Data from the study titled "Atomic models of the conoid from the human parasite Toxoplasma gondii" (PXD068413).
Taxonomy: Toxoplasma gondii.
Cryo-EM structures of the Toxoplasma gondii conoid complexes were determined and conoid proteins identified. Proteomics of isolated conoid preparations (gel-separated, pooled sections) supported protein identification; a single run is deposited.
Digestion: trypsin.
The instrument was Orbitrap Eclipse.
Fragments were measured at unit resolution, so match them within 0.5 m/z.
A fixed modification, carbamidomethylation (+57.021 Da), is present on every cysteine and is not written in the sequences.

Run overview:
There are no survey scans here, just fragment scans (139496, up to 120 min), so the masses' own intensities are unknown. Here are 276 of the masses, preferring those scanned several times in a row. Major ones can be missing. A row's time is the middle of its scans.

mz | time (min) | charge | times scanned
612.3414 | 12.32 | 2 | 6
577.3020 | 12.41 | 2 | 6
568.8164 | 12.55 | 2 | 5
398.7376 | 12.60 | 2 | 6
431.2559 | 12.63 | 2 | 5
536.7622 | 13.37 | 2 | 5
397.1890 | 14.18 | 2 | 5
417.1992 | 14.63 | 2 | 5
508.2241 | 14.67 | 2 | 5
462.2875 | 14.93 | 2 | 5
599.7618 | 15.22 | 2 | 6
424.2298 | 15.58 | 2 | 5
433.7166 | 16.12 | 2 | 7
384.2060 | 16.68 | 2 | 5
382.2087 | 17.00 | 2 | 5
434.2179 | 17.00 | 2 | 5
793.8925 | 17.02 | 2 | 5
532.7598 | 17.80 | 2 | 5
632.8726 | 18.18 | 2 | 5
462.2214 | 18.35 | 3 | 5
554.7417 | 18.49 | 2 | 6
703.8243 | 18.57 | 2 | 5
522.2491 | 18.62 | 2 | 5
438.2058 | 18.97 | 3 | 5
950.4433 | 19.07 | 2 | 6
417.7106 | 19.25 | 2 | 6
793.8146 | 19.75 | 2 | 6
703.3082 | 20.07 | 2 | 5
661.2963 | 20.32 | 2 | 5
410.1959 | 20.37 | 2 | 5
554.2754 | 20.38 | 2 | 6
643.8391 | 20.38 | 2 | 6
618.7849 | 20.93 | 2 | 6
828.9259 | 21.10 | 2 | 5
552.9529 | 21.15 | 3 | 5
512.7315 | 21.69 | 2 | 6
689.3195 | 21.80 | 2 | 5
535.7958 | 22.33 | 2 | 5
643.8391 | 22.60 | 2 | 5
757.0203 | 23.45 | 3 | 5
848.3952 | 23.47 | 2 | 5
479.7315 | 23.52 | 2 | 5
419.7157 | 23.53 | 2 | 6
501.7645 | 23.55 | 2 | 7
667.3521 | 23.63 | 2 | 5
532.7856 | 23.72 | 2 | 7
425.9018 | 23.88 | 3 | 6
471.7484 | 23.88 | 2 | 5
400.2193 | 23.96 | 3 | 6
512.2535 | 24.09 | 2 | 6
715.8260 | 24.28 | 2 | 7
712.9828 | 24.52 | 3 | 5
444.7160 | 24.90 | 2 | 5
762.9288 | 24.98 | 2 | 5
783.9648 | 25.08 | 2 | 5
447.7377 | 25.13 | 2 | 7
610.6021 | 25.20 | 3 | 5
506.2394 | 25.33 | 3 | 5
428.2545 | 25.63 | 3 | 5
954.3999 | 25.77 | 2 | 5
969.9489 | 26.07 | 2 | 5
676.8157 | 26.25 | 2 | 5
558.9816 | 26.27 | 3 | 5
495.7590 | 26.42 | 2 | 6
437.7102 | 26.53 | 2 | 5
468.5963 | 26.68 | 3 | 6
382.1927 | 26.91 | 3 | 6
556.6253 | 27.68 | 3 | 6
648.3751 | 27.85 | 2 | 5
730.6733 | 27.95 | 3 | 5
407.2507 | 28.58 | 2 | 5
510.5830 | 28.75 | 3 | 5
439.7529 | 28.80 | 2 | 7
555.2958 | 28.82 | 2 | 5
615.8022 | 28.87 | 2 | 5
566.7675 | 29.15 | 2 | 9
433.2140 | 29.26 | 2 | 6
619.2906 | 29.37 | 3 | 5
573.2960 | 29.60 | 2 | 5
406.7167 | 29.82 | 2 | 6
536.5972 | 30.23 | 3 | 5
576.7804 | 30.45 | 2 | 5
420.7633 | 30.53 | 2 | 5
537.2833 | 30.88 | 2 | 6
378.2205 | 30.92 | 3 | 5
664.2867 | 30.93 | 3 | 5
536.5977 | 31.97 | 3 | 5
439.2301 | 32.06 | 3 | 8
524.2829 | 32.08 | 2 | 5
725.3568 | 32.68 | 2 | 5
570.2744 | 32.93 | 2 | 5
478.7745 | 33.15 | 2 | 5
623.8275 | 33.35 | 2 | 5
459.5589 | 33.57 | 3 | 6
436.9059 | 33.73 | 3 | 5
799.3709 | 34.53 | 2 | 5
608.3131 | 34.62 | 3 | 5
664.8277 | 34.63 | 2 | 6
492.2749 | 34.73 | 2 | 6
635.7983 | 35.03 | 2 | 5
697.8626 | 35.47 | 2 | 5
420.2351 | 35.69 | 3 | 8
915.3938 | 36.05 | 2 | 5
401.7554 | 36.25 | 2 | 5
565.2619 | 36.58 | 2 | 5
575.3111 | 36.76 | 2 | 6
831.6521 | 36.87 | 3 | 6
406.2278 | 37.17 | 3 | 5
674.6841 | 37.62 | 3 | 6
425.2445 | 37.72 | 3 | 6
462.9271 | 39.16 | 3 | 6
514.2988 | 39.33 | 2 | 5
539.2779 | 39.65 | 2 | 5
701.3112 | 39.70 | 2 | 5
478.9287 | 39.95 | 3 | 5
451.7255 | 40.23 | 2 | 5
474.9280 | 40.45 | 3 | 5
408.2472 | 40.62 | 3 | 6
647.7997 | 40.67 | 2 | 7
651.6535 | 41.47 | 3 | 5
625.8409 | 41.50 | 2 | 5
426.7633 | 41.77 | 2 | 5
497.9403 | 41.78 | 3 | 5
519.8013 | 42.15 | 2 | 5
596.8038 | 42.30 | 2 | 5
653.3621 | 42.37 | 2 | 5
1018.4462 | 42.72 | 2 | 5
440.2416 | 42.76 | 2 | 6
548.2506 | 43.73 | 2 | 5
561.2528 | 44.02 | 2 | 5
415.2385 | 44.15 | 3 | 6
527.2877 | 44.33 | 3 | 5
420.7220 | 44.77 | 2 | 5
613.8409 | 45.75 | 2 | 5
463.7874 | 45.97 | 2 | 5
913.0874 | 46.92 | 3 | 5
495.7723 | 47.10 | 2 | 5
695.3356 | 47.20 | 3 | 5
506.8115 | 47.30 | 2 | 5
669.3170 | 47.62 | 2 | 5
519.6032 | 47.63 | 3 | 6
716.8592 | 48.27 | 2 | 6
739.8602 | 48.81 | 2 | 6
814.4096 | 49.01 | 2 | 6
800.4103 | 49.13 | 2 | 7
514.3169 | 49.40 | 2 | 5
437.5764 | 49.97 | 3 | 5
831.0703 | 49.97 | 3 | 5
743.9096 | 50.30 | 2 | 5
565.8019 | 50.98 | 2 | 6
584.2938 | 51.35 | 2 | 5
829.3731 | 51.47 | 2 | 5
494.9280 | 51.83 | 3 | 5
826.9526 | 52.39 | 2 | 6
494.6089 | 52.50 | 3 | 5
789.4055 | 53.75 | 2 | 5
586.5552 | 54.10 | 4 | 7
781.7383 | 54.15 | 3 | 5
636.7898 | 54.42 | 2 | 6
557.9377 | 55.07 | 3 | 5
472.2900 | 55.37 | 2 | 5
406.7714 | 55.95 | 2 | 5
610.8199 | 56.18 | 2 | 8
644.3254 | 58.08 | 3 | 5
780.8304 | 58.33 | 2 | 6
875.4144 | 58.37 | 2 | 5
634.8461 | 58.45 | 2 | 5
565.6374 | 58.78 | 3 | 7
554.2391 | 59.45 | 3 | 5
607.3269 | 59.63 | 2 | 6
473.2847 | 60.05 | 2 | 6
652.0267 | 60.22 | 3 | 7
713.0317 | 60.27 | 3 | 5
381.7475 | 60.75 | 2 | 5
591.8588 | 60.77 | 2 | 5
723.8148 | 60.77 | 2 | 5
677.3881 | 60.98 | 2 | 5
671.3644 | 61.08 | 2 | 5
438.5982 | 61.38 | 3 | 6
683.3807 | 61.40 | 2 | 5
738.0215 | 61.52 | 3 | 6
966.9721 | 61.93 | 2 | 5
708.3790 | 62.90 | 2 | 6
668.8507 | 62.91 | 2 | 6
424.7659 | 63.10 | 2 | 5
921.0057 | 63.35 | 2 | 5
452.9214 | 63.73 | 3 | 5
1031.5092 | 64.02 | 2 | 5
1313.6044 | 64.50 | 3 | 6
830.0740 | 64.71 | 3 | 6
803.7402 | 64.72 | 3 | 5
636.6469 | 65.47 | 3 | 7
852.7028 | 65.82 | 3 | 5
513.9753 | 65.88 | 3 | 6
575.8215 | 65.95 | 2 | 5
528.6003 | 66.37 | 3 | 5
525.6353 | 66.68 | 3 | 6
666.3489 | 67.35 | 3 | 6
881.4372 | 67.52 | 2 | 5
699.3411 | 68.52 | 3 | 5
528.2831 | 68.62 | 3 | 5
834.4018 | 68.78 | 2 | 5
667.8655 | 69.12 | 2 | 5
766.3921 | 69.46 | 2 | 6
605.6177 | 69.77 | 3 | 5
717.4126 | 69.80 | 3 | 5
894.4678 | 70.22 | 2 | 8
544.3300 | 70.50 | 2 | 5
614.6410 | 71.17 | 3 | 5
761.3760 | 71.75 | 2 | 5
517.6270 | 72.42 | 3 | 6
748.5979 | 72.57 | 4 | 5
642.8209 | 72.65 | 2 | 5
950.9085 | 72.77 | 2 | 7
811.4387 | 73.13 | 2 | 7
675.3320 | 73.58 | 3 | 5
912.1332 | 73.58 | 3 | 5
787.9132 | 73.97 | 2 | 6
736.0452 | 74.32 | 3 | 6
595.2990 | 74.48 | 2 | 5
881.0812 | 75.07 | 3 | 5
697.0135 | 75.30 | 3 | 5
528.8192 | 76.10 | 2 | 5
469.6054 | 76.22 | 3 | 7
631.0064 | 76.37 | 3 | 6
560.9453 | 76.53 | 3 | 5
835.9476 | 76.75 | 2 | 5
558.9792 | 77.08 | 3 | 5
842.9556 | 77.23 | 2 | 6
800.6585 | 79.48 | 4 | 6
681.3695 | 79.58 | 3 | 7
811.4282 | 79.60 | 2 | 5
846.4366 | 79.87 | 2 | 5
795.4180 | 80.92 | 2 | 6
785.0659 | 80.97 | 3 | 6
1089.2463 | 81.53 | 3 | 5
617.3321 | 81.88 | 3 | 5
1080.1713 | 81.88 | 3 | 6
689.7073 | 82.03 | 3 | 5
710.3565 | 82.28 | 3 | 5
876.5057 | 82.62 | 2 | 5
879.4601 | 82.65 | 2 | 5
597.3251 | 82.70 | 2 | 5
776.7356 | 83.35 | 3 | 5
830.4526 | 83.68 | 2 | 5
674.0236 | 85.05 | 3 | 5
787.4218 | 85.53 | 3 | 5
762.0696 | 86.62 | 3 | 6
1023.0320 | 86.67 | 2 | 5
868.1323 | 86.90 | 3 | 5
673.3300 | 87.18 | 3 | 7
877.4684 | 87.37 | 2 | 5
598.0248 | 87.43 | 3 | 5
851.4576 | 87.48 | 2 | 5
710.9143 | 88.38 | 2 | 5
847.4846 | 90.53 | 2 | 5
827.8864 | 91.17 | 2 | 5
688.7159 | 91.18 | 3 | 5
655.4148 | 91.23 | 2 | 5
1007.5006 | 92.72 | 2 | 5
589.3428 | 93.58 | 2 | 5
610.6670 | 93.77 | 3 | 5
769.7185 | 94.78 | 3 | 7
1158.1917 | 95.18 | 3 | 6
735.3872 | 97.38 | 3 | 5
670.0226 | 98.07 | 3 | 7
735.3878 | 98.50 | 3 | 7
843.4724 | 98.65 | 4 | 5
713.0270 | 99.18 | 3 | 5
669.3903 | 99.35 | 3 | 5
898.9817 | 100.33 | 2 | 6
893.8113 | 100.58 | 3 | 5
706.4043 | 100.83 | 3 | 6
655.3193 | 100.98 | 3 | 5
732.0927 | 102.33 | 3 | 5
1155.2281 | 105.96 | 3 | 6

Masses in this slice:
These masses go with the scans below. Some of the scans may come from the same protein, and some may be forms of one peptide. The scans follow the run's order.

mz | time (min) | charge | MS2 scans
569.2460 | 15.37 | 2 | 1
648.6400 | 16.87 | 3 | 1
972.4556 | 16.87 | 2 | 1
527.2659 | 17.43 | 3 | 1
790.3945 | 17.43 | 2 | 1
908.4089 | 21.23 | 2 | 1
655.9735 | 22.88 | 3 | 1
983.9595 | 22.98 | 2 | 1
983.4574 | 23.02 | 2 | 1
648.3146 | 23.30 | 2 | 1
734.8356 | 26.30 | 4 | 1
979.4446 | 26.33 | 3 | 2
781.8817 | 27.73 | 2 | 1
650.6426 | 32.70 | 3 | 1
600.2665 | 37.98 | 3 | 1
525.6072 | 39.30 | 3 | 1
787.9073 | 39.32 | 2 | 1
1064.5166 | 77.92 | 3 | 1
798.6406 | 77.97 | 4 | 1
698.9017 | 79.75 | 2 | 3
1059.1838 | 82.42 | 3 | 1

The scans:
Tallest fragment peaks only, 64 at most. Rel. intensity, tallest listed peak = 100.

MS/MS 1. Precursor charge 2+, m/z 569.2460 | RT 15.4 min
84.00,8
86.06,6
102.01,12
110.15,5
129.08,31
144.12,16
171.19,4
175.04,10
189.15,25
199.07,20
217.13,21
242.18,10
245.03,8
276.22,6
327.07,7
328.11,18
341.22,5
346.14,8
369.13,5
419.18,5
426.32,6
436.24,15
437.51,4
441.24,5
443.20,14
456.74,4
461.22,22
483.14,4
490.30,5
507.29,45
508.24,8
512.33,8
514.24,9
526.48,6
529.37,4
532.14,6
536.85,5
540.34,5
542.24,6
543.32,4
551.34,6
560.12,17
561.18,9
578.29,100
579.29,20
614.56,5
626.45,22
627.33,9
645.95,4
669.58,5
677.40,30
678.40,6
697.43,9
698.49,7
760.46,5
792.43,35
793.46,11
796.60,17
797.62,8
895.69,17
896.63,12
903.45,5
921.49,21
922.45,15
Proposed sequence: DTEDVAACTR
Confidence: 0.99
Close rivals: none found
Source protein: Proteophosphoglycan PPG1 (TGRH88_002390, A0A7J6KE91)
Annotation: y1 175.04, a2 189.15, b2-H2O 199.07, b2 217.13, y2 276.22, b3-H2O 328.11, b3 346.14, y3-NH3 419.18, y3 436.24, b4-H2O 443.20, b4 461.22, y4-NH3 490.30, y4 507.29, y4+i 508.24, b5-H2O 542.24, y5 578.29, y5+i 579.29, y6 677.40, y6+i 678.40, y7 792.43, y7+i 793.46, y8-H2O 903.45, y8 921.49, y8+i 922.45

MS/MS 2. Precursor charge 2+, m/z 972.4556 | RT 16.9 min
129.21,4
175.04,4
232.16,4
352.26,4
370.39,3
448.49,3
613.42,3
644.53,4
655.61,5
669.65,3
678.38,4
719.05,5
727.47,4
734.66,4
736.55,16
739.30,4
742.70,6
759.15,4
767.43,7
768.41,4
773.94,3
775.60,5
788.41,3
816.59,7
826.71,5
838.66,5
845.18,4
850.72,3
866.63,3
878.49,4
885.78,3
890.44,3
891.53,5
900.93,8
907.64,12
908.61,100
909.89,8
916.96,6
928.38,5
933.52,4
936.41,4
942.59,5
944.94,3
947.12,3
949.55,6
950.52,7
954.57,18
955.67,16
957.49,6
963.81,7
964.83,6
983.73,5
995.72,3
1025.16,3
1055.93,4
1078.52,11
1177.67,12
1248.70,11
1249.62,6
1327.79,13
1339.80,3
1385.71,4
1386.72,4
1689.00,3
Proposed sequence: KQSGASHAVEAAEETSEGR
Confidence: 0.99
Close rivals: none found
Source protein: Proteophosphoglycan PPG1 (TGRH88_002390, A0A7J6KE91)
Annotation: y2 232.16, b8 767.43, b8+i 768.41, b9 866.63, y8 878.49, y18²⁺ 908.61, y9 949.55, b10 995.72, y10 1078.52, y11 1177.67, y12 1248.70, y13 1385.71, y13+i 1386.72

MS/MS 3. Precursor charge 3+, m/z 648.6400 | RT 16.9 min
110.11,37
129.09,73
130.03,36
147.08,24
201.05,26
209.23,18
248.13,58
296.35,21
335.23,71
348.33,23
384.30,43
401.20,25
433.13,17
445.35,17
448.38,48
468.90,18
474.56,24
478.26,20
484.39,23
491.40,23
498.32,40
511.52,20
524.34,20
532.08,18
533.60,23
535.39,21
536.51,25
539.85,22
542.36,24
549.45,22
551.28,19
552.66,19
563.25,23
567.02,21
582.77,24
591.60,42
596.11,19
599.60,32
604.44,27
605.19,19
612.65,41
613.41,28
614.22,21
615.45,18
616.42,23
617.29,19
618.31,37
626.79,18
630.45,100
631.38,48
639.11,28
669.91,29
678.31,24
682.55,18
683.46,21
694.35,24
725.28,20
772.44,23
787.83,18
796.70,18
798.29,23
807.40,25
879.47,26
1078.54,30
Proposed sequence: KQSGASHAVEAAEETSEGR
Confidence: 0.99
Close rivals: none found
Source protein: Proteophosphoglycan PPG1 (TGRH88_002390, A0A7J6KE91)
Annotation: immonium H 110.11, b2²⁺ 129.09, b8²⁺ or b4-NH3 384.30, b4 401.20, y4 448.38, b10²⁺ 498.32, y10²⁺ 539.85, b6-NH3 542.36, y5 549.45, y6 678.31, y15²⁺ 772.44, y7 807.40, y10 1078.54

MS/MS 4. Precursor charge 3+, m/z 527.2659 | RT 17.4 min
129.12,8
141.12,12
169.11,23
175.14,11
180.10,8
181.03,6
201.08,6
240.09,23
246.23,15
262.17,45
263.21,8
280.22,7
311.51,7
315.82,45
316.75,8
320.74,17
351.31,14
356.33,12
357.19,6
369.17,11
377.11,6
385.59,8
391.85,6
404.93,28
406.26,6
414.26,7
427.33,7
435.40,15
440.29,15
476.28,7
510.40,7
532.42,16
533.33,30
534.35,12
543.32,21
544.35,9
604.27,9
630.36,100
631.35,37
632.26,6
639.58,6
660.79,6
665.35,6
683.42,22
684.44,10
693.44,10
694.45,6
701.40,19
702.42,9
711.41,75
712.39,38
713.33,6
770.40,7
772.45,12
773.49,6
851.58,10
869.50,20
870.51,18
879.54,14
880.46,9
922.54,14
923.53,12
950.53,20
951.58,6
Proposed sequence: QREEPAPAAPGVDSR
Confidence: 0.99
Close rivals: none found
Source protein: Proteophosphoglycan PPG1 (TGRH88_002390, A0A7J6KE91)
Annotation: y1 175.14, y2 262.17, y6²⁺ 315.82, b5²⁺ 320.74, y7²⁺ 351.31, b6²⁺ 356.33, y3 377.11, b7²⁺ 404.93, b3 414.26, y9²⁺ 435.40, b8²⁺ 440.29, y4 476.28, y11-H2O²⁺ 510.40, y5 533.33, y5+i 534.35, b4 543.32, b4+i 544.35, y6 630.36, y6+i 631.35, a6 or y7-H2O 683.42, b6-H2O 693.44, y7 701.40, y7+i 702.42, b6 711.41, b6+i 712.39, y8 772.45, y8+i 773.49, y9 869.50, b8 879.54, b8+i 880.46, y10-H2O or a9 922.54, b9 950.53, b9+i 951.58

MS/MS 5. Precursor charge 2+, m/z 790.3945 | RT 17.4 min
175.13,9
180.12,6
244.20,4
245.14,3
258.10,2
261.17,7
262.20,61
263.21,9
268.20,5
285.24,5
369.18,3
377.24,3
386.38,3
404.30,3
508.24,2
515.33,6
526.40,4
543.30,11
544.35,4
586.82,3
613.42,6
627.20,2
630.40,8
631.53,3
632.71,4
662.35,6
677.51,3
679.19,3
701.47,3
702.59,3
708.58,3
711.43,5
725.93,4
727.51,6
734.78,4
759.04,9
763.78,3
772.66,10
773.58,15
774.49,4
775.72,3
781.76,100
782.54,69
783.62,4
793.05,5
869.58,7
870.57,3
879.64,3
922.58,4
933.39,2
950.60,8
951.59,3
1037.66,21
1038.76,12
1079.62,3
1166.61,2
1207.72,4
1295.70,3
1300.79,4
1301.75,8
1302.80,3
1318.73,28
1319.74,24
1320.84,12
Same neutral mass as scan 4, in a different charge state and at about the same time. Shared peaks include scan 4's b9, y1, y2, y3, y6, y7, y8 and y9.
Proposed sequence: QREEPAPAAPGVDSR
Confidence: 0.99
Close rivals: none found
Source protein: Proteophosphoglycan PPG1 (TGRH88_002390, A0A7J6KE91)
Annotation: y1 175.13, y2-H2O 244.20, y2 262.20, b2-NH3 268.20, b2 285.24, y3 377.24, a3 386.38, b4-NH3 526.40, b4 543.30, b4+i 544.35, y6-NH3 613.42, y6 630.40, y6+i 631.53, y7 701.47, b6 711.43, y8 772.66, p-H2O²⁺ 781.76, y9 869.58, y9+i 870.57, b8 879.64, b9 950.60, b9+i 951.59, y11 1037.66, y11+i 1038.76, y12 1166.61, y13 1295.70, b13-H2O 1300.79, b13-NH3 1301.75, b13-NH3+i 1302.80, b13 1318.73, b13+i 1319.74

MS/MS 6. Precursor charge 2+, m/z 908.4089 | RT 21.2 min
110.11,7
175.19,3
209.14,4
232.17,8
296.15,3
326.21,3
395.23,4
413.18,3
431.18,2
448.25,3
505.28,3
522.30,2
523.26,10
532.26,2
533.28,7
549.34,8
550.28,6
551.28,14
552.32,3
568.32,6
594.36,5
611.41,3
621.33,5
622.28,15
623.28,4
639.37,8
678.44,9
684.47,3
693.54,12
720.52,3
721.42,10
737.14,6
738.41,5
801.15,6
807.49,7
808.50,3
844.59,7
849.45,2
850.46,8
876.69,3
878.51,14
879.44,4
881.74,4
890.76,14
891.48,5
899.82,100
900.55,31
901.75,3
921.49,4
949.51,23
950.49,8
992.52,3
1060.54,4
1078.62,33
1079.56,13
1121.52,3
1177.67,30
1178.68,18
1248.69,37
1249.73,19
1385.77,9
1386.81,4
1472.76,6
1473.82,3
Compared with scan 2, this peptide measures about 128.09 Da lighter. The peaks in common include that scan's y2, y8, y9, y10, y11, y12 and y13. Shifted by that mass, divided by the ion's charge: that scan's b8 to 639.37 (b7 here), b9 to 738.41 (b8 here), y18²⁺ to 844.59 (y17²⁺ here).
Proposed sequence: QSGASHAVEAAEETSEGR
Confidence: 0.99
Close rivals: none found
Source protein: Proteophosphoglycan PPG1 (TGRH88_002390, A0A7J6KE91)
Annotation: immonium H 110.11, y1 175.19, y2 232.17, b4-H2O 326.21, b5-H2O 413.18, y4 448.25, y5-NH3 532.26, y5 549.34, b6-NH3 551.28, b6-NH3+i 552.32, b6 568.32, a7 611.41, b7-H2O 621.33, b7-NH3 622.28, b7-NH3+i 623.28, b7 639.37, y6 678.44, y13²⁺ 693.54, b8-H2O 720.52, b8-NH3 721.42, y14²⁺ 737.14, b8 738.41, y16²⁺ 801.15, y7 807.49, y7+i 808.50, y17²⁺ 844.59, b9-H2O 849.45, b9-NH3 850.46, y8 878.51, y8+i 879.44, p-H2O²⁺ 899.82, b10-NH3 921.49, y9 949.51, y9+i 950.49, b11-NH3 992.52, y10-H2O 1060.54, y10 1078.62, y10+i 1079.56, b12-NH3 1121.52, y11 1177.67, y11+i 1178.68, y12 1248.69, y12+i 1249.73, y13 1385.77, y13+i 1386.81, y14 1472.76, y14+i 1473.82

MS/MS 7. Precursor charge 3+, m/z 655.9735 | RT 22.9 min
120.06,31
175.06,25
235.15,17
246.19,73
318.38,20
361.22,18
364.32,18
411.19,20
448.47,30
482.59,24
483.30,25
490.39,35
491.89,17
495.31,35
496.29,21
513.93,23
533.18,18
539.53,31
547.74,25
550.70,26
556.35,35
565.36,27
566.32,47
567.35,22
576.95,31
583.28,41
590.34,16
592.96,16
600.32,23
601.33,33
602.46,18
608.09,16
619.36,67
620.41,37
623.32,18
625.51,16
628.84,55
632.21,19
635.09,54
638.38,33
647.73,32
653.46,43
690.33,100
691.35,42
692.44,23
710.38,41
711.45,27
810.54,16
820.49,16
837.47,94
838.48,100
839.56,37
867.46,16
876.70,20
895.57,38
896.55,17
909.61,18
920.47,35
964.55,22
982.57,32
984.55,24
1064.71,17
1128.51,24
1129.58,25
Proposed sequence: RPAAVASGQGSM[+15.9949]FAEEDAR
Confidence: 0.99
Close rivals: none found
Source protein: Proteophosphoglycan PPG1 (TGRH88_002390, A0A7J6KE91)
Annotation: immonium F 120.06, y1 175.06, y2 246.19, y3 361.22, b10²⁺ 448.47, y4 490.39, b11²⁺ 491.89, b5 495.31, b6 566.32, b6+i 567.35, y5 619.36, y11²⁺ 628.84, b7 653.46, y6 690.33, y6+i 691.35, b8 710.38, b9-H2O or y7-NH3 820.49, y7 837.47, b9 838.48, b9+i 839.56, b10 895.57, b11-H2O 964.55, b11 982.57, y8 984.55, y10 1128.51, b12 1129.58

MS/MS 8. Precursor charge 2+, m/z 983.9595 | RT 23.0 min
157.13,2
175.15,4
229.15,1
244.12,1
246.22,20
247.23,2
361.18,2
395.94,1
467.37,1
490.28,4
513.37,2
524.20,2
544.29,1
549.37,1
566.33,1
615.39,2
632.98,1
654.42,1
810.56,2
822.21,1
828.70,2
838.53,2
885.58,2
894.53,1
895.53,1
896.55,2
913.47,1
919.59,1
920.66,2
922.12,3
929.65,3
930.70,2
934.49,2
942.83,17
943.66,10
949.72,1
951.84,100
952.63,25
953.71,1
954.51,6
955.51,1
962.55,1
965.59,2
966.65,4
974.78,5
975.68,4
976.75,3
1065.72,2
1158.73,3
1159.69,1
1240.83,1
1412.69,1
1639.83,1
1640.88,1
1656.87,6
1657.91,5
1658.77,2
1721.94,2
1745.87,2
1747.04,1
Proposed sequence: RPAAVASGQGSM[+15.9949]FAEEDAR isolated at M+1
Confidence: 0.90
Close rivals: none found
Source protein: Proteophosphoglycan PPG1 (TGRH88_002390, A0A7J6KE91)
Annotation: y1 175.15, y2 246.22, y4 490.28, a11 954.51, b11-NH3 965.59, y8-H2O 966.65, p-H2O²⁺ 974.78

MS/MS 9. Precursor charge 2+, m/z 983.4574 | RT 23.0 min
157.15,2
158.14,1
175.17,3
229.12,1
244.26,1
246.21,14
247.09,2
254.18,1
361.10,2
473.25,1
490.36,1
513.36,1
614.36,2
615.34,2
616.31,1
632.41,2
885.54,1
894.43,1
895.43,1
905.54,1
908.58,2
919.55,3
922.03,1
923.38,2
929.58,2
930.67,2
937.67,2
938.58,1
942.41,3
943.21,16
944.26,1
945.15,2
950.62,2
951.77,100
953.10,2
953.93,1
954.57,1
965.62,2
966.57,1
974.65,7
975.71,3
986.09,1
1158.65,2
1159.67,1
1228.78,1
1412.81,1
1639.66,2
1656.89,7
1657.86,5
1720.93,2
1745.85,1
Same neutral mass as scan 7, at another charge and at about the same time. Shared peaks include that scan's y1, y2 and y3.
Proposed sequence: RPAAVASGQGSM[+15.9949]FAEEDAR
Confidence: 0.90
Close rivals: none found
Source protein: Proteophosphoglycan PPG1 (TGRH88_002390, A0A7J6KE91)
Annotation: y1-H2O 157.15, y1 175.17, y2 246.21, y3 361.10, b11-NH3 965.62, p-H2O²⁺ 974.65, b17 1720.93

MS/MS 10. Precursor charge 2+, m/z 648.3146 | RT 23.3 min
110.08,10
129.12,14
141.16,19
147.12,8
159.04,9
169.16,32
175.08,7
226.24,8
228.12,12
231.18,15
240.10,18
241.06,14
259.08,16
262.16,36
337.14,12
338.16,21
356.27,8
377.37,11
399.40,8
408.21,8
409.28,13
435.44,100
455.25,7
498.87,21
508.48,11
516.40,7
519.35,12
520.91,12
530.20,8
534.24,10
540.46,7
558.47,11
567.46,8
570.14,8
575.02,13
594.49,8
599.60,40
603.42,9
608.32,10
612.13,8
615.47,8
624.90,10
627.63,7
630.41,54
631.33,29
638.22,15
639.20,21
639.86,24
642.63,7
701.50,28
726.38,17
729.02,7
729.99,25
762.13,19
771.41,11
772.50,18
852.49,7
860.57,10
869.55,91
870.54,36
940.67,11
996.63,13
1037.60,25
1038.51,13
Against scan 5, this peptide measures about 284.16 Da lighter. The peaks in common include scan 5's y1, y2, y3, y6, y7, y8, y9 and y11. Shifted by that mass: scan 5's b4 to 259.08 (b2 here).
Proposed sequence: EEPAPAAPGVDSR
Confidence: 0.99
Close rivals: none found
Source protein: Proteophosphoglycan PPG1 (TGRH88_002390, A0A7J6KE91)
Annotation: y1 175.08, a2 231.18, b2 259.08, y2 262.16, b3-H2O 338.16, b3 356.27, y3 377.37, b4-H2O 409.28, y9²⁺ 435.44, y5-NH3 516.40, y11²⁺ 519.35, a6 567.46, y6 630.41, y6+i 631.33, y7 701.50, y8 772.50, y9-NH3 852.49, y9 869.55, y9+i 870.54, y10 940.67, y11 1037.60, y11+i 1038.51

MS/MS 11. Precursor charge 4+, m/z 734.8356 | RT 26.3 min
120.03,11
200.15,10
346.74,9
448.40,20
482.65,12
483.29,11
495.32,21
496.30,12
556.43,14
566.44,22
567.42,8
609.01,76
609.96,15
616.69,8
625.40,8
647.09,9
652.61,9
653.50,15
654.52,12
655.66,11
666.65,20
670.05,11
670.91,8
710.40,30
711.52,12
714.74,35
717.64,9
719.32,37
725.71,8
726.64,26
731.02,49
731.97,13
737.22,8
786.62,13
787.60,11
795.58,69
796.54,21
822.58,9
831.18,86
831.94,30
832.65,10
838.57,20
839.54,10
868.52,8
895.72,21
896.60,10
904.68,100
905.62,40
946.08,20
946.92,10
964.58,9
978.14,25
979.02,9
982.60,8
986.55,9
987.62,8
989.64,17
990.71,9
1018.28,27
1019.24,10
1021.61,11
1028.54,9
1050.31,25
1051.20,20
Against scan 7, the neutral mass is about 970.41 Da heavier. Shared peaks include scan 7's b5, b6, b7, b8, b9, b10²⁺ and b11.
Proposed sequence: RPAAVASGQGSM[+15.9949]FAEEDARGQGEEEAGGR
Confidence: 0.99
Close rivals: none found
Source protein: Proteophosphoglycan PPG1 (TGRH88_002390, A0A7J6KE91)
Annotation: immonium F 120.03, b10²⁺ 448.40, b5 495.32, b6 566.44, b6+i 567.42, y12²⁺ 609.01, y18³⁺ 652.61, b7 653.50, y13²⁺ 666.65, b8 710.40, b8+i 711.52, y14²⁺ or b22³⁺ 731.02, y15²⁺ 795.58, y16²⁺ 831.18, b9 838.57, b9+i 839.54, b10 or y17-H2O²⁺ 895.72, y17²⁺ 904.68, b11-H2O 964.58, y18²⁺ 978.14, b11 982.60, y10 989.64, y10+i 990.71, y19²⁺ 1021.61, y20²⁺ 1050.31

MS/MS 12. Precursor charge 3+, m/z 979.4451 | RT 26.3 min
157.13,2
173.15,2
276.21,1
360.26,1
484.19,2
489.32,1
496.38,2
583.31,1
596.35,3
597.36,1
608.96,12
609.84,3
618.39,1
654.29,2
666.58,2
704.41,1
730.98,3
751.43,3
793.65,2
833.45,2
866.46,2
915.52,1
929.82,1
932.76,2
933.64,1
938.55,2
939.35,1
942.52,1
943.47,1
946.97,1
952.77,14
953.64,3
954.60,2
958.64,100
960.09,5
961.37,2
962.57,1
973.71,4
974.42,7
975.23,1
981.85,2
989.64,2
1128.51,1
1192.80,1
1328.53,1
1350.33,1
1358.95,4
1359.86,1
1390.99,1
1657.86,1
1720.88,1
Proposed sequence: RPAAVASGQGSM[+15.9949]FAEEDARGQGEEEAGGR
Confidence: 0.90
Close rivals: none found
Source protein: Proteophosphoglycan PPG1 (TGRH88_002390, A0A7J6KE91)
Annotation: y12²⁺ 608.96, p-H2O³⁺ 973.71, b19²⁺ 974.42, y10 989.64

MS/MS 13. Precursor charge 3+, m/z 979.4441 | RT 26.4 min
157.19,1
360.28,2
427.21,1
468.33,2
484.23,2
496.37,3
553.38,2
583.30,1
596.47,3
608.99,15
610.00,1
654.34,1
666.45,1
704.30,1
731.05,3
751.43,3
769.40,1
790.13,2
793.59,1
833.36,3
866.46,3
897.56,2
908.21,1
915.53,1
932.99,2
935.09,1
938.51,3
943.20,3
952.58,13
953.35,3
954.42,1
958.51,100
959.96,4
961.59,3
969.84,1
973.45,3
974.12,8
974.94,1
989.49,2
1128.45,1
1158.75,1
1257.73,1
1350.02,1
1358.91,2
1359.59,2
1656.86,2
Proposed sequence: RPAAVASGQGSM[+15.9949]FAEEDARGQGEEEAGGR
Confidence: 0.60
Close rivals: something else 0.40
Source protein: Proteophosphoglycan PPG1 (TGRH88_002390, A0A7J6KE91), if the peptide is right
Annotation: y12²⁺ 608.99, p-H2O³⁺ 973.45, y10 989.49

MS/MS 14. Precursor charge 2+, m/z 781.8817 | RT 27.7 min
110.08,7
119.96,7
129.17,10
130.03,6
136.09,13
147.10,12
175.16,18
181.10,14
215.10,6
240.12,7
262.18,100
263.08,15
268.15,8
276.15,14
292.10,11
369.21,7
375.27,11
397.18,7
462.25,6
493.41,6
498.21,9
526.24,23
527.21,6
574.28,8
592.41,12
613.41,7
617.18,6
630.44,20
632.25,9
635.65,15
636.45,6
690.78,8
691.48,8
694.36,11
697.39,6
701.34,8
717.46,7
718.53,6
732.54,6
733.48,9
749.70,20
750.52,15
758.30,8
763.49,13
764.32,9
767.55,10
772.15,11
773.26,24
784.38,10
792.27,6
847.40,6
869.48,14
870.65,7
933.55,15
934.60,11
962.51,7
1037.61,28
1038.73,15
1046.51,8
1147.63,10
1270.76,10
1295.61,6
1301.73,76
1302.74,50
Relative to scan 5, the neutral mass is about 17.03 Da lighter. Recurring here: scan 5's y1, y2, y6, y7, y9, y11 and y13. Shifted by that mass: scan 5's b2 to 268.15, b4 to 526.24, b6 to 694.36, b9 to 933.55, b13 to 1301.73.
Proposed sequence: [-17.0265]-QREEPAPAAPGVDSR
Confidence: 0.99
Close rivals: none found
Source protein: Proteophosphoglycan PPG1 (TGRH88_002390, A0A7J6KE91)
Annotation: y1 175.16, a2 240.12, y2 262.18, b2 268.15, a3 369.21, b3 397.18, a4 498.21, b4 526.24, b4+i 527.21, y6-NH3 613.41, y6 630.44, b6 694.36, y7 701.34, y14-H2O²⁺ 717.46, y9 869.48, y9+i 870.65, b9 933.55, b9+i 934.60, y11 1037.61, y11+i 1038.73, y13 1295.61, b13 1301.73, b13+i 1302.74

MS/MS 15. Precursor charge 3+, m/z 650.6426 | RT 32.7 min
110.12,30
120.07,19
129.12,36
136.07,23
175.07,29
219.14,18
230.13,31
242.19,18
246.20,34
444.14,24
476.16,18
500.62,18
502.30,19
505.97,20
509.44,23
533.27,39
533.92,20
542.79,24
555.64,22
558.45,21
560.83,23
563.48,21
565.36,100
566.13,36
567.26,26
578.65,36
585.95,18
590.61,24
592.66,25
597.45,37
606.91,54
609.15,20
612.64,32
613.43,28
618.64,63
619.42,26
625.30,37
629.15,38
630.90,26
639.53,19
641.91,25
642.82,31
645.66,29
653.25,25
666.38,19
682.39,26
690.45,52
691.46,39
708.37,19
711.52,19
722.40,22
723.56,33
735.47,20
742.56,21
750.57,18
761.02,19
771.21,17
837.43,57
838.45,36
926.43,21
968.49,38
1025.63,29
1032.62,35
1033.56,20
Against scan 7, the neutral mass is about 15.99 Da lighter. Recurring here: scan 7's y1, y2, y6 and y7. Moved by the same mass: scan 7's y8 to 968.49.
Proposed sequence: RPAAVASGQGSMFAEEDAR
Confidence: 0.99
Close rivals: none found
Source protein: Proteophosphoglycan PPG1 (TGRH88_002390, A0A7J6KE91)
Annotation: immonium F 120.07, a1 129.12, y1 175.07, y2 246.20, b13²⁺ 630.90, b14²⁺ 666.38, y6 690.45, y7 837.43, y8 968.49

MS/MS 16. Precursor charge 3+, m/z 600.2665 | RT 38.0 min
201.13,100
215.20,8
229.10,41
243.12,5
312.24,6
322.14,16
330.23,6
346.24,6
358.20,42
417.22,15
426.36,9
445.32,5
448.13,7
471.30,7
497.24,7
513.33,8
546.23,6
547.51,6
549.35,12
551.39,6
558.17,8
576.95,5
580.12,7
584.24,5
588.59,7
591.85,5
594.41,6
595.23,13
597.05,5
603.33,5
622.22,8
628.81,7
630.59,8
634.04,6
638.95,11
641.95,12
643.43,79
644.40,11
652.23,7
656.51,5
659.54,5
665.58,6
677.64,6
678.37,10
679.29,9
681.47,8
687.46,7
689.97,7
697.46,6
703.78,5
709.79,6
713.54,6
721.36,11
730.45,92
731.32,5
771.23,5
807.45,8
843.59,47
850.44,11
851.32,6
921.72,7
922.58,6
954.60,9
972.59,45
Compared with scan 6, this peptide measures about 17.03 Da lighter. Recurring here: scan 6's y5, y6 and y7. Moved by the same mass: scan 6's b6 to 551.39, b7 to 622.22, b8 to 721.36.
Proposed sequence: [-17.0265]-QSGASHAVEAAEETSEGR
Confidence: 0.90
Close rivals: none found
Source protein: Proteophosphoglycan PPG1 (TGRH88_002390, A0A7J6KE91)
Annotation: y2-NH3 215.20, y5 549.35, b6 551.39, b7 622.22, y6 678.37, b8 721.36, y7 807.45, b9 850.44, b9+i 851.32

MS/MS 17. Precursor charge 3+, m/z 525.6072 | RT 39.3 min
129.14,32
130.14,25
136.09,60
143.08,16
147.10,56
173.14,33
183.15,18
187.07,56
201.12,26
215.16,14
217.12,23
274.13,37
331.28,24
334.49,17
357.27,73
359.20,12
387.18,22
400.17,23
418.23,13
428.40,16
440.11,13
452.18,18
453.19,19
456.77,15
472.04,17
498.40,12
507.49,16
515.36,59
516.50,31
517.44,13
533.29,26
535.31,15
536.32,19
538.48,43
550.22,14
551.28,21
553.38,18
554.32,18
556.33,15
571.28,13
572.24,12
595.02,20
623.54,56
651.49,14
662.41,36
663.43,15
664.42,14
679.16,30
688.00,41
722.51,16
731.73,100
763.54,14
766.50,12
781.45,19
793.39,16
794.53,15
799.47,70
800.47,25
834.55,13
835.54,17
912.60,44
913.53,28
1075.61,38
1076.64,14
Proposed sequence: ISEGLYLHEGETVK
Confidence: 0.99
Close rivals: none found
Source protein: Proteophosphoglycan PPG1 (TGRH88_002390, A0A7J6KE91)
Annotation: y1-H2O 129.14, immonium Y 136.09, y1 147.10, a2 173.14, b2-H2O 183.15, b2 201.12, a4 or y9³⁺ 359.20, b4 387.18, y7²⁺ 400.17, y8²⁺ 456.77, y5-H2O 515.36, y5 533.29, y9²⁺ 538.48, b10²⁺ 550.22, y10²⁺ 595.02, y11²⁺ 623.54, y6 662.41, y12²⁺ 688.00, y13²⁺ 731.73, y7-H2O 781.45, y7 799.47, y7+i 800.47, y8 912.60, y9 1075.61, y9+i 1076.64

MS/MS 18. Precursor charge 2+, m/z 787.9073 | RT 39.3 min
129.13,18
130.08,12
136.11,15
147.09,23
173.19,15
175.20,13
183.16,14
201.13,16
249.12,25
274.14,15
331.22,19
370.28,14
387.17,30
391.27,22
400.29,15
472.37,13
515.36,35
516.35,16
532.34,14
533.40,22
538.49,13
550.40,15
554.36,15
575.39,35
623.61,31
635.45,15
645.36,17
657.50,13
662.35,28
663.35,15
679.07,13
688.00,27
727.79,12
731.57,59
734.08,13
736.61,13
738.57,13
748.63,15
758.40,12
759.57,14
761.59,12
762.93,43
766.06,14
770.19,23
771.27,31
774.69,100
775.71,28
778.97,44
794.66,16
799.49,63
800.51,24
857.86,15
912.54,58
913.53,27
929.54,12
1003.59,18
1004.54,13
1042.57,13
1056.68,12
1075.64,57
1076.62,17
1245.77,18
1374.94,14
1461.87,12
Same neutral mass as scan 17, in a different charge state and at about the same time. Recurring here: scan 17's y7, y7²⁺, y8, y9, y9²⁺, y11²⁺, y12²⁺ and y13²⁺.
Proposed sequence: ISEGLYLHEGETVK
Confidence: 0.99
Close rivals: none found
Source protein: Proteophosphoglycan PPG1 (TGRH88_002390, A0A7J6KE91)
Annotation: y1-H2O 129.13, immonium Y 136.11, y1 147.09, a2 173.19, b2-H2O 183.16, b2 201.13, b4 387.17, y7²⁺ 400.29, a5 472.37, y5-H2O 515.36, y5 533.40, y9²⁺ 538.49, b10²⁺ 550.40, y11²⁺ 623.61, a6 635.45, b6-H2O or y6-NH3 645.36, y6 662.35, b6 663.35, y12-H2O²⁺ 679.07, y12²⁺ 688.00, y13²⁺ 731.57, b7-H2O 758.40, p-H2O²⁺ 778.97, y7 799.49, y7+i 800.51, y8 912.54, b9 1042.57, y9 1075.64, y9+i 1076.62, y11 1245.77, y13 1461.87

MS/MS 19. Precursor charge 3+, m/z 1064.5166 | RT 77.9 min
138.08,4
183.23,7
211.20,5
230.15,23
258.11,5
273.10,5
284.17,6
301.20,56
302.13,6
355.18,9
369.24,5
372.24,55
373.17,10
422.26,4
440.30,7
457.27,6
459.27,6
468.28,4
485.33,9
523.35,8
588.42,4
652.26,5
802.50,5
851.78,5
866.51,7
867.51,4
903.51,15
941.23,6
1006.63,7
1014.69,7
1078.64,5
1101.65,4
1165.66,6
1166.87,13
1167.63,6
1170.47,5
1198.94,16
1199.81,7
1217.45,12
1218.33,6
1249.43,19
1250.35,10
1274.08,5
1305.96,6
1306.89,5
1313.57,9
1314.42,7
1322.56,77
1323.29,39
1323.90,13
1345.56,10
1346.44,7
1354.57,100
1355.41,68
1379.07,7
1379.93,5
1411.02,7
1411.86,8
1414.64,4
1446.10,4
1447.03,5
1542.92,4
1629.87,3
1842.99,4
Proposed sequence: NDAALPLTGSCFQDRPALVSPDTIETGM[+15.9949]AK
Confidence: 0.99
Close rivals: none found
Source protein: Proteophosphoglycan PPG1 (TGRH88_002390, A0A7J6KE91)
Annotation: y3²⁺ 183.23, b2 230.15, a3 273.10, b3-NH3 284.17, b3 301.20, b4-NH3 355.18, b4 372.24, b4+i 373.17, y4 422.26, a5 457.27, b5-NH3 468.28, b5 485.33, y5 523.35, y6 652.26, y16²⁺ 851.78, y8 866.51, y8+i 867.51, y25³⁺ 903.51, y10 1078.64, y11 1165.66, y22²⁺ 1198.94, y23²⁺ 1249.43, y24²⁺ 1305.96, y25-H2O²⁺ or y25-NH3²⁺ 1345.56, y25²⁺ 1354.57, y26²⁺ 1411.02, b15-NH3 1629.87

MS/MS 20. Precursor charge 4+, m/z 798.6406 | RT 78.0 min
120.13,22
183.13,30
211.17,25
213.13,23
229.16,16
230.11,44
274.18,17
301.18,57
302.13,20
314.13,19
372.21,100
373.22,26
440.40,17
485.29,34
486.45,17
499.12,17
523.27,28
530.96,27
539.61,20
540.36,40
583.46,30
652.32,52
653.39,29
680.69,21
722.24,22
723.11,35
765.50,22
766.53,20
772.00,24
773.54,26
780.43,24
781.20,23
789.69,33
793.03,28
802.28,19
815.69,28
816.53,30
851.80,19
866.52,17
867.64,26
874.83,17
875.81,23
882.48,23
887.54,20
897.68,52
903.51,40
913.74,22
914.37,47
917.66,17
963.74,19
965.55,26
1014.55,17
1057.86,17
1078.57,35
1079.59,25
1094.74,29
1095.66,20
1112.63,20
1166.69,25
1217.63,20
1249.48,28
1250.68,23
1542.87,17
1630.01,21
Same neutral mass as scan 19, in a different charge state and at about the same time. Recurring here: scan 19's y3²⁺, y5, y6, y8, y10, y16²⁺, y23²⁺ and y25³⁺.
Proposed sequence: NDAALPLTGSCFQDRPALVSPDTIETGM[+15.9949]AK
Confidence: 0.99
Close rivals: none found
Source protein: Proteophosphoglycan PPG1 (TGRH88_002390, A0A7J6KE91)
Annotation: immonium F 120.13, y3²⁺ 183.13, b2-NH3 213.13, b2 230.11, b3 301.18, b4 372.21, b4+i 373.22, b5 485.29, y5 523.27, y11²⁺ 583.46, y6 652.32, y6+i 653.39, y7 765.50, y15²⁺ 773.54, y21³⁺ 780.43, y16²⁺ 851.80, y8 866.52, y25³⁺ 903.51, b20²⁺ 1057.86, y10 1078.57, y10+i 1079.59, y23²⁺ 1249.48

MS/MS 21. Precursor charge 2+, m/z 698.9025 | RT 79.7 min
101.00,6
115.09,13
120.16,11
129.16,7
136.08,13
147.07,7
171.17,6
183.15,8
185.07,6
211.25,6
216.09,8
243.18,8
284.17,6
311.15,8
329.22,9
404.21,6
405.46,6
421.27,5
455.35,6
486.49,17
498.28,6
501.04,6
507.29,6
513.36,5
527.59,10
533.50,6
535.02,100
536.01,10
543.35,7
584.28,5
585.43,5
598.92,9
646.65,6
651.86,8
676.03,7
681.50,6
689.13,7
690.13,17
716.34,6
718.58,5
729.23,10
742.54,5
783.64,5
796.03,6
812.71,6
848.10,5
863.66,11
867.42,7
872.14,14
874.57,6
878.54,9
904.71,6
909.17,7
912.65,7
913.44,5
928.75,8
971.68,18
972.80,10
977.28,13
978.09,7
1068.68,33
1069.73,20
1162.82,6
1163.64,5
Proposed sequence: QSLPPGVSLPFVR
Confidence: 0.95
Close rivals: none found
Source protein: Proteophosphoglycan PPG1 (TGRH88_002390, A0A7J6KE91)
Annotation: a1 101.00, immonium F 120.16, b2 216.09, b3-H2O 311.15, b3 329.22, y3-NH3 404.21, y3 421.27, y9²⁺ 486.49, y10²⁺ 535.02, p-H2O²⁺ 690.13, y6 718.58, y8 874.57, y9 971.68, y9+i 972.80, y10 1068.68, y10+i 1069.73

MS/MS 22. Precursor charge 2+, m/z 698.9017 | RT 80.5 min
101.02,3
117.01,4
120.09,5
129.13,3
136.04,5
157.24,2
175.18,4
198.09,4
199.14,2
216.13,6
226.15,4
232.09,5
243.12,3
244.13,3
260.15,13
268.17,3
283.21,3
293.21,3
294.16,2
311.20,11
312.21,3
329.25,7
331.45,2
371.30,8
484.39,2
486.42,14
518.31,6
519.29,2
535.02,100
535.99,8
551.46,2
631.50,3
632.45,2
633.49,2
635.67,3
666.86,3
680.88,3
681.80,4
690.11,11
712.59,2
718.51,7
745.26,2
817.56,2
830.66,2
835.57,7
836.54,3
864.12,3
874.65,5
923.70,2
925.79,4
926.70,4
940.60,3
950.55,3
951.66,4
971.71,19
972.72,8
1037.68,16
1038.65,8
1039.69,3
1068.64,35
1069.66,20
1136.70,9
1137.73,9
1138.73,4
Same precursor as scan 21. The peaks in common include that scan's b2, b3, y6, y8, y9, y9²⁺, y10 and y10²⁺.
Proposed sequence: QSLPPGVSLPFVR
Confidence: 0.99
Close rivals: none found
Source protein: Proteophosphoglycan PPG1 (TGRH88_002390, A0A7J6KE91)
Annotation: immonium F 120.09, y1-H2O 157.24, y1 175.18, b2-H2O 198.09, b2 216.13, b3-H2O 311.20, b3 329.25, y9²⁺ 486.42, y4 518.31, y4+i 519.29, y10²⁺ 535.02, y5 631.50, p-H2O²⁺ 690.11, y6 718.51, y7 817.56, y8 874.65, y9 971.71, y9+i 972.72, y10 1068.64, y10+i 1069.66

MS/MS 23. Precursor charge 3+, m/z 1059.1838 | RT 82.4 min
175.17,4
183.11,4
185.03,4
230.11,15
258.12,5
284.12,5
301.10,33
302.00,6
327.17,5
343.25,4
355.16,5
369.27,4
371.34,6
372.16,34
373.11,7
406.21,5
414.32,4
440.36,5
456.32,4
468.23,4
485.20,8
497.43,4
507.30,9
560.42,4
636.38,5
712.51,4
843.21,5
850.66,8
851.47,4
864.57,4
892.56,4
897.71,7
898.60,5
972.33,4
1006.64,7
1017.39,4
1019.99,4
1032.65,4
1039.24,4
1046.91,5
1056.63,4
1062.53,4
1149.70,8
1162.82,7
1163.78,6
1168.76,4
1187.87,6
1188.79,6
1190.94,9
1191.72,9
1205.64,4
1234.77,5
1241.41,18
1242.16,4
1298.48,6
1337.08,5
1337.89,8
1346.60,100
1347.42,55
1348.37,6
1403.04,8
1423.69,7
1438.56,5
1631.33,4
Relative to scan 19, the neutral mass is about 16.00 Da lighter. Shared peaks include scan 19's b2, b3, b4 and b5. Shifted by that mass, divided by the ion's charge: that scan's y3²⁺ to 175.17, y4 to 406.21, y5 to 507.30, y6 to 636.38, y8 to 850.66.
Proposed sequence: NDAALPLTGSCFQDRPALVSPDTIETGMAK
Confidence: 0.90
Close rivals: none found
Source protein: Proteophosphoglycan PPG1 (TGRH88_002390, A0A7J6KE91)
Annotation: y3²⁺ 175.17, b2 230.11, b3-NH3 284.12, b3 301.10, b4-NH3 355.16, b4 372.16, b4+i 373.11, y4 406.21, b5-NH3 468.23, b5 485.20, y5 507.30, y6 636.38, y8 850.66, y8+i 851.47, y10 1062.53, y11 1149.70, y22²⁺ 1190.94, y23²⁺ 1241.41, y25-NH3²⁺ 1337.89, y25²⁺ 1346.60, y26²⁺ 1403.04

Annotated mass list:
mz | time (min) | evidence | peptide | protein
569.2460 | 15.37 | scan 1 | DTEDVAACTR | Proteophosphoglycan PPG1 (A0A7J6KE91)
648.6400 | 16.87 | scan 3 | KQSGASHAVEAAEETSEGR | Proteophosphoglycan PPG1 (A0A7J6KE91)
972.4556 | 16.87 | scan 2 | KQSGASHAVEAAEETSEGR | Proteophosphoglycan PPG1 (A0A7J6KE91)
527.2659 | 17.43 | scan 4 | QREEPAPAAPGVDSR | Proteophosphoglycan PPG1 (A0A7J6KE91)
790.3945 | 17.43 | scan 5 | QREEPAPAAPGVDSR | Proteophosphoglycan PPG1 (A0A7J6KE91)
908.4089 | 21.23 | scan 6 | QSGASHAVEAAEETSEGR | Proteophosphoglycan PPG1 (A0A7J6KE91)
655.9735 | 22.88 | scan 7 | RPAAVASGQGSM[+15.9949]FAEEDAR | Proteophosphoglycan PPG1 (A0A7J6KE91)
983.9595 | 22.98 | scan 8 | RPAAVASGQGSM[+15.9949]FAEEDAR isolated at M+1 | Proteophosphoglycan PPG1 (A0A7J6KE91)
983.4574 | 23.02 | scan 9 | RPAAVASGQGSM[+15.9949]FAEEDAR | Proteophosphoglycan PPG1 (A0A7J6KE91)
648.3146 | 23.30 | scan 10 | EEPAPAAPGVDSR | Proteophosphoglycan PPG1 (A0A7J6KE91)
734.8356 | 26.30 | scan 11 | RPAAVASGQGSM[+15.9949]FAEEDARGQGEEEAGGR | Proteophosphoglycan PPG1 (A0A7J6KE91)
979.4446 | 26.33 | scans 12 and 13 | RPAAVASGQGSM[+15.9949]FAEEDARGQGEEEAGGR | Proteophosphoglycan PPG1 (A0A7J6KE91)
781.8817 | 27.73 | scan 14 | [-17.0265]-QREEPAPAAPGVDSR | Proteophosphoglycan PPG1 (A0A7J6KE91)
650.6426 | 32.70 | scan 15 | RPAAVASGQGSMFAEEDAR | Proteophosphoglycan PPG1 (A0A7J6KE91)
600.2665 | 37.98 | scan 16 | [-17.0265]-QSGASHAVEAAEETSEGR | Proteophosphoglycan PPG1 (A0A7J6KE91)
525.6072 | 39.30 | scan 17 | ISEGLYLHEGETVK | Proteophosphoglycan PPG1 (A0A7J6KE91)
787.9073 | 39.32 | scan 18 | ISEGLYLHEGETVK | Proteophosphoglycan PPG1 (A0A7J6KE91)
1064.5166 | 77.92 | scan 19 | NDAALPLTGSCFQDRPALVSPDTIETGM[+15.9949]AK | Proteophosphoglycan PPG1 (A0A7J6KE91)
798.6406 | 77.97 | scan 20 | NDAALPLTGSCFQDRPALVSPDTIETGM[+15.9949]AK | Proteophosphoglycan PPG1 (A0A7J6KE91)
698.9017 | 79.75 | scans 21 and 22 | QSLPPGVSLPFVR | Proteophosphoglycan PPG1 (A0A7J6KE91)
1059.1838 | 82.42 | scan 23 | NDAALPLTGSCFQDRPALVSPDTIETGMAK | Proteophosphoglycan PPG1 (A0A7J6KE91)

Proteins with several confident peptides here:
- Scans 1, 2, 3, 4, 5, 6, 7, 8, 9, 10, 11, 12, 14, 15, 16, 17, 18, 19, 20, 21, 22 and 23: 10 peptides of Proteophosphoglycan PPG1 (TGRH88_002390, A0A7J6KE91). These scans cover residues 1193-1231, 1233-1251, 1262-1276, 1305-1334 and 1349-1375 of its 1529 residues. Scan 13 may belong here too.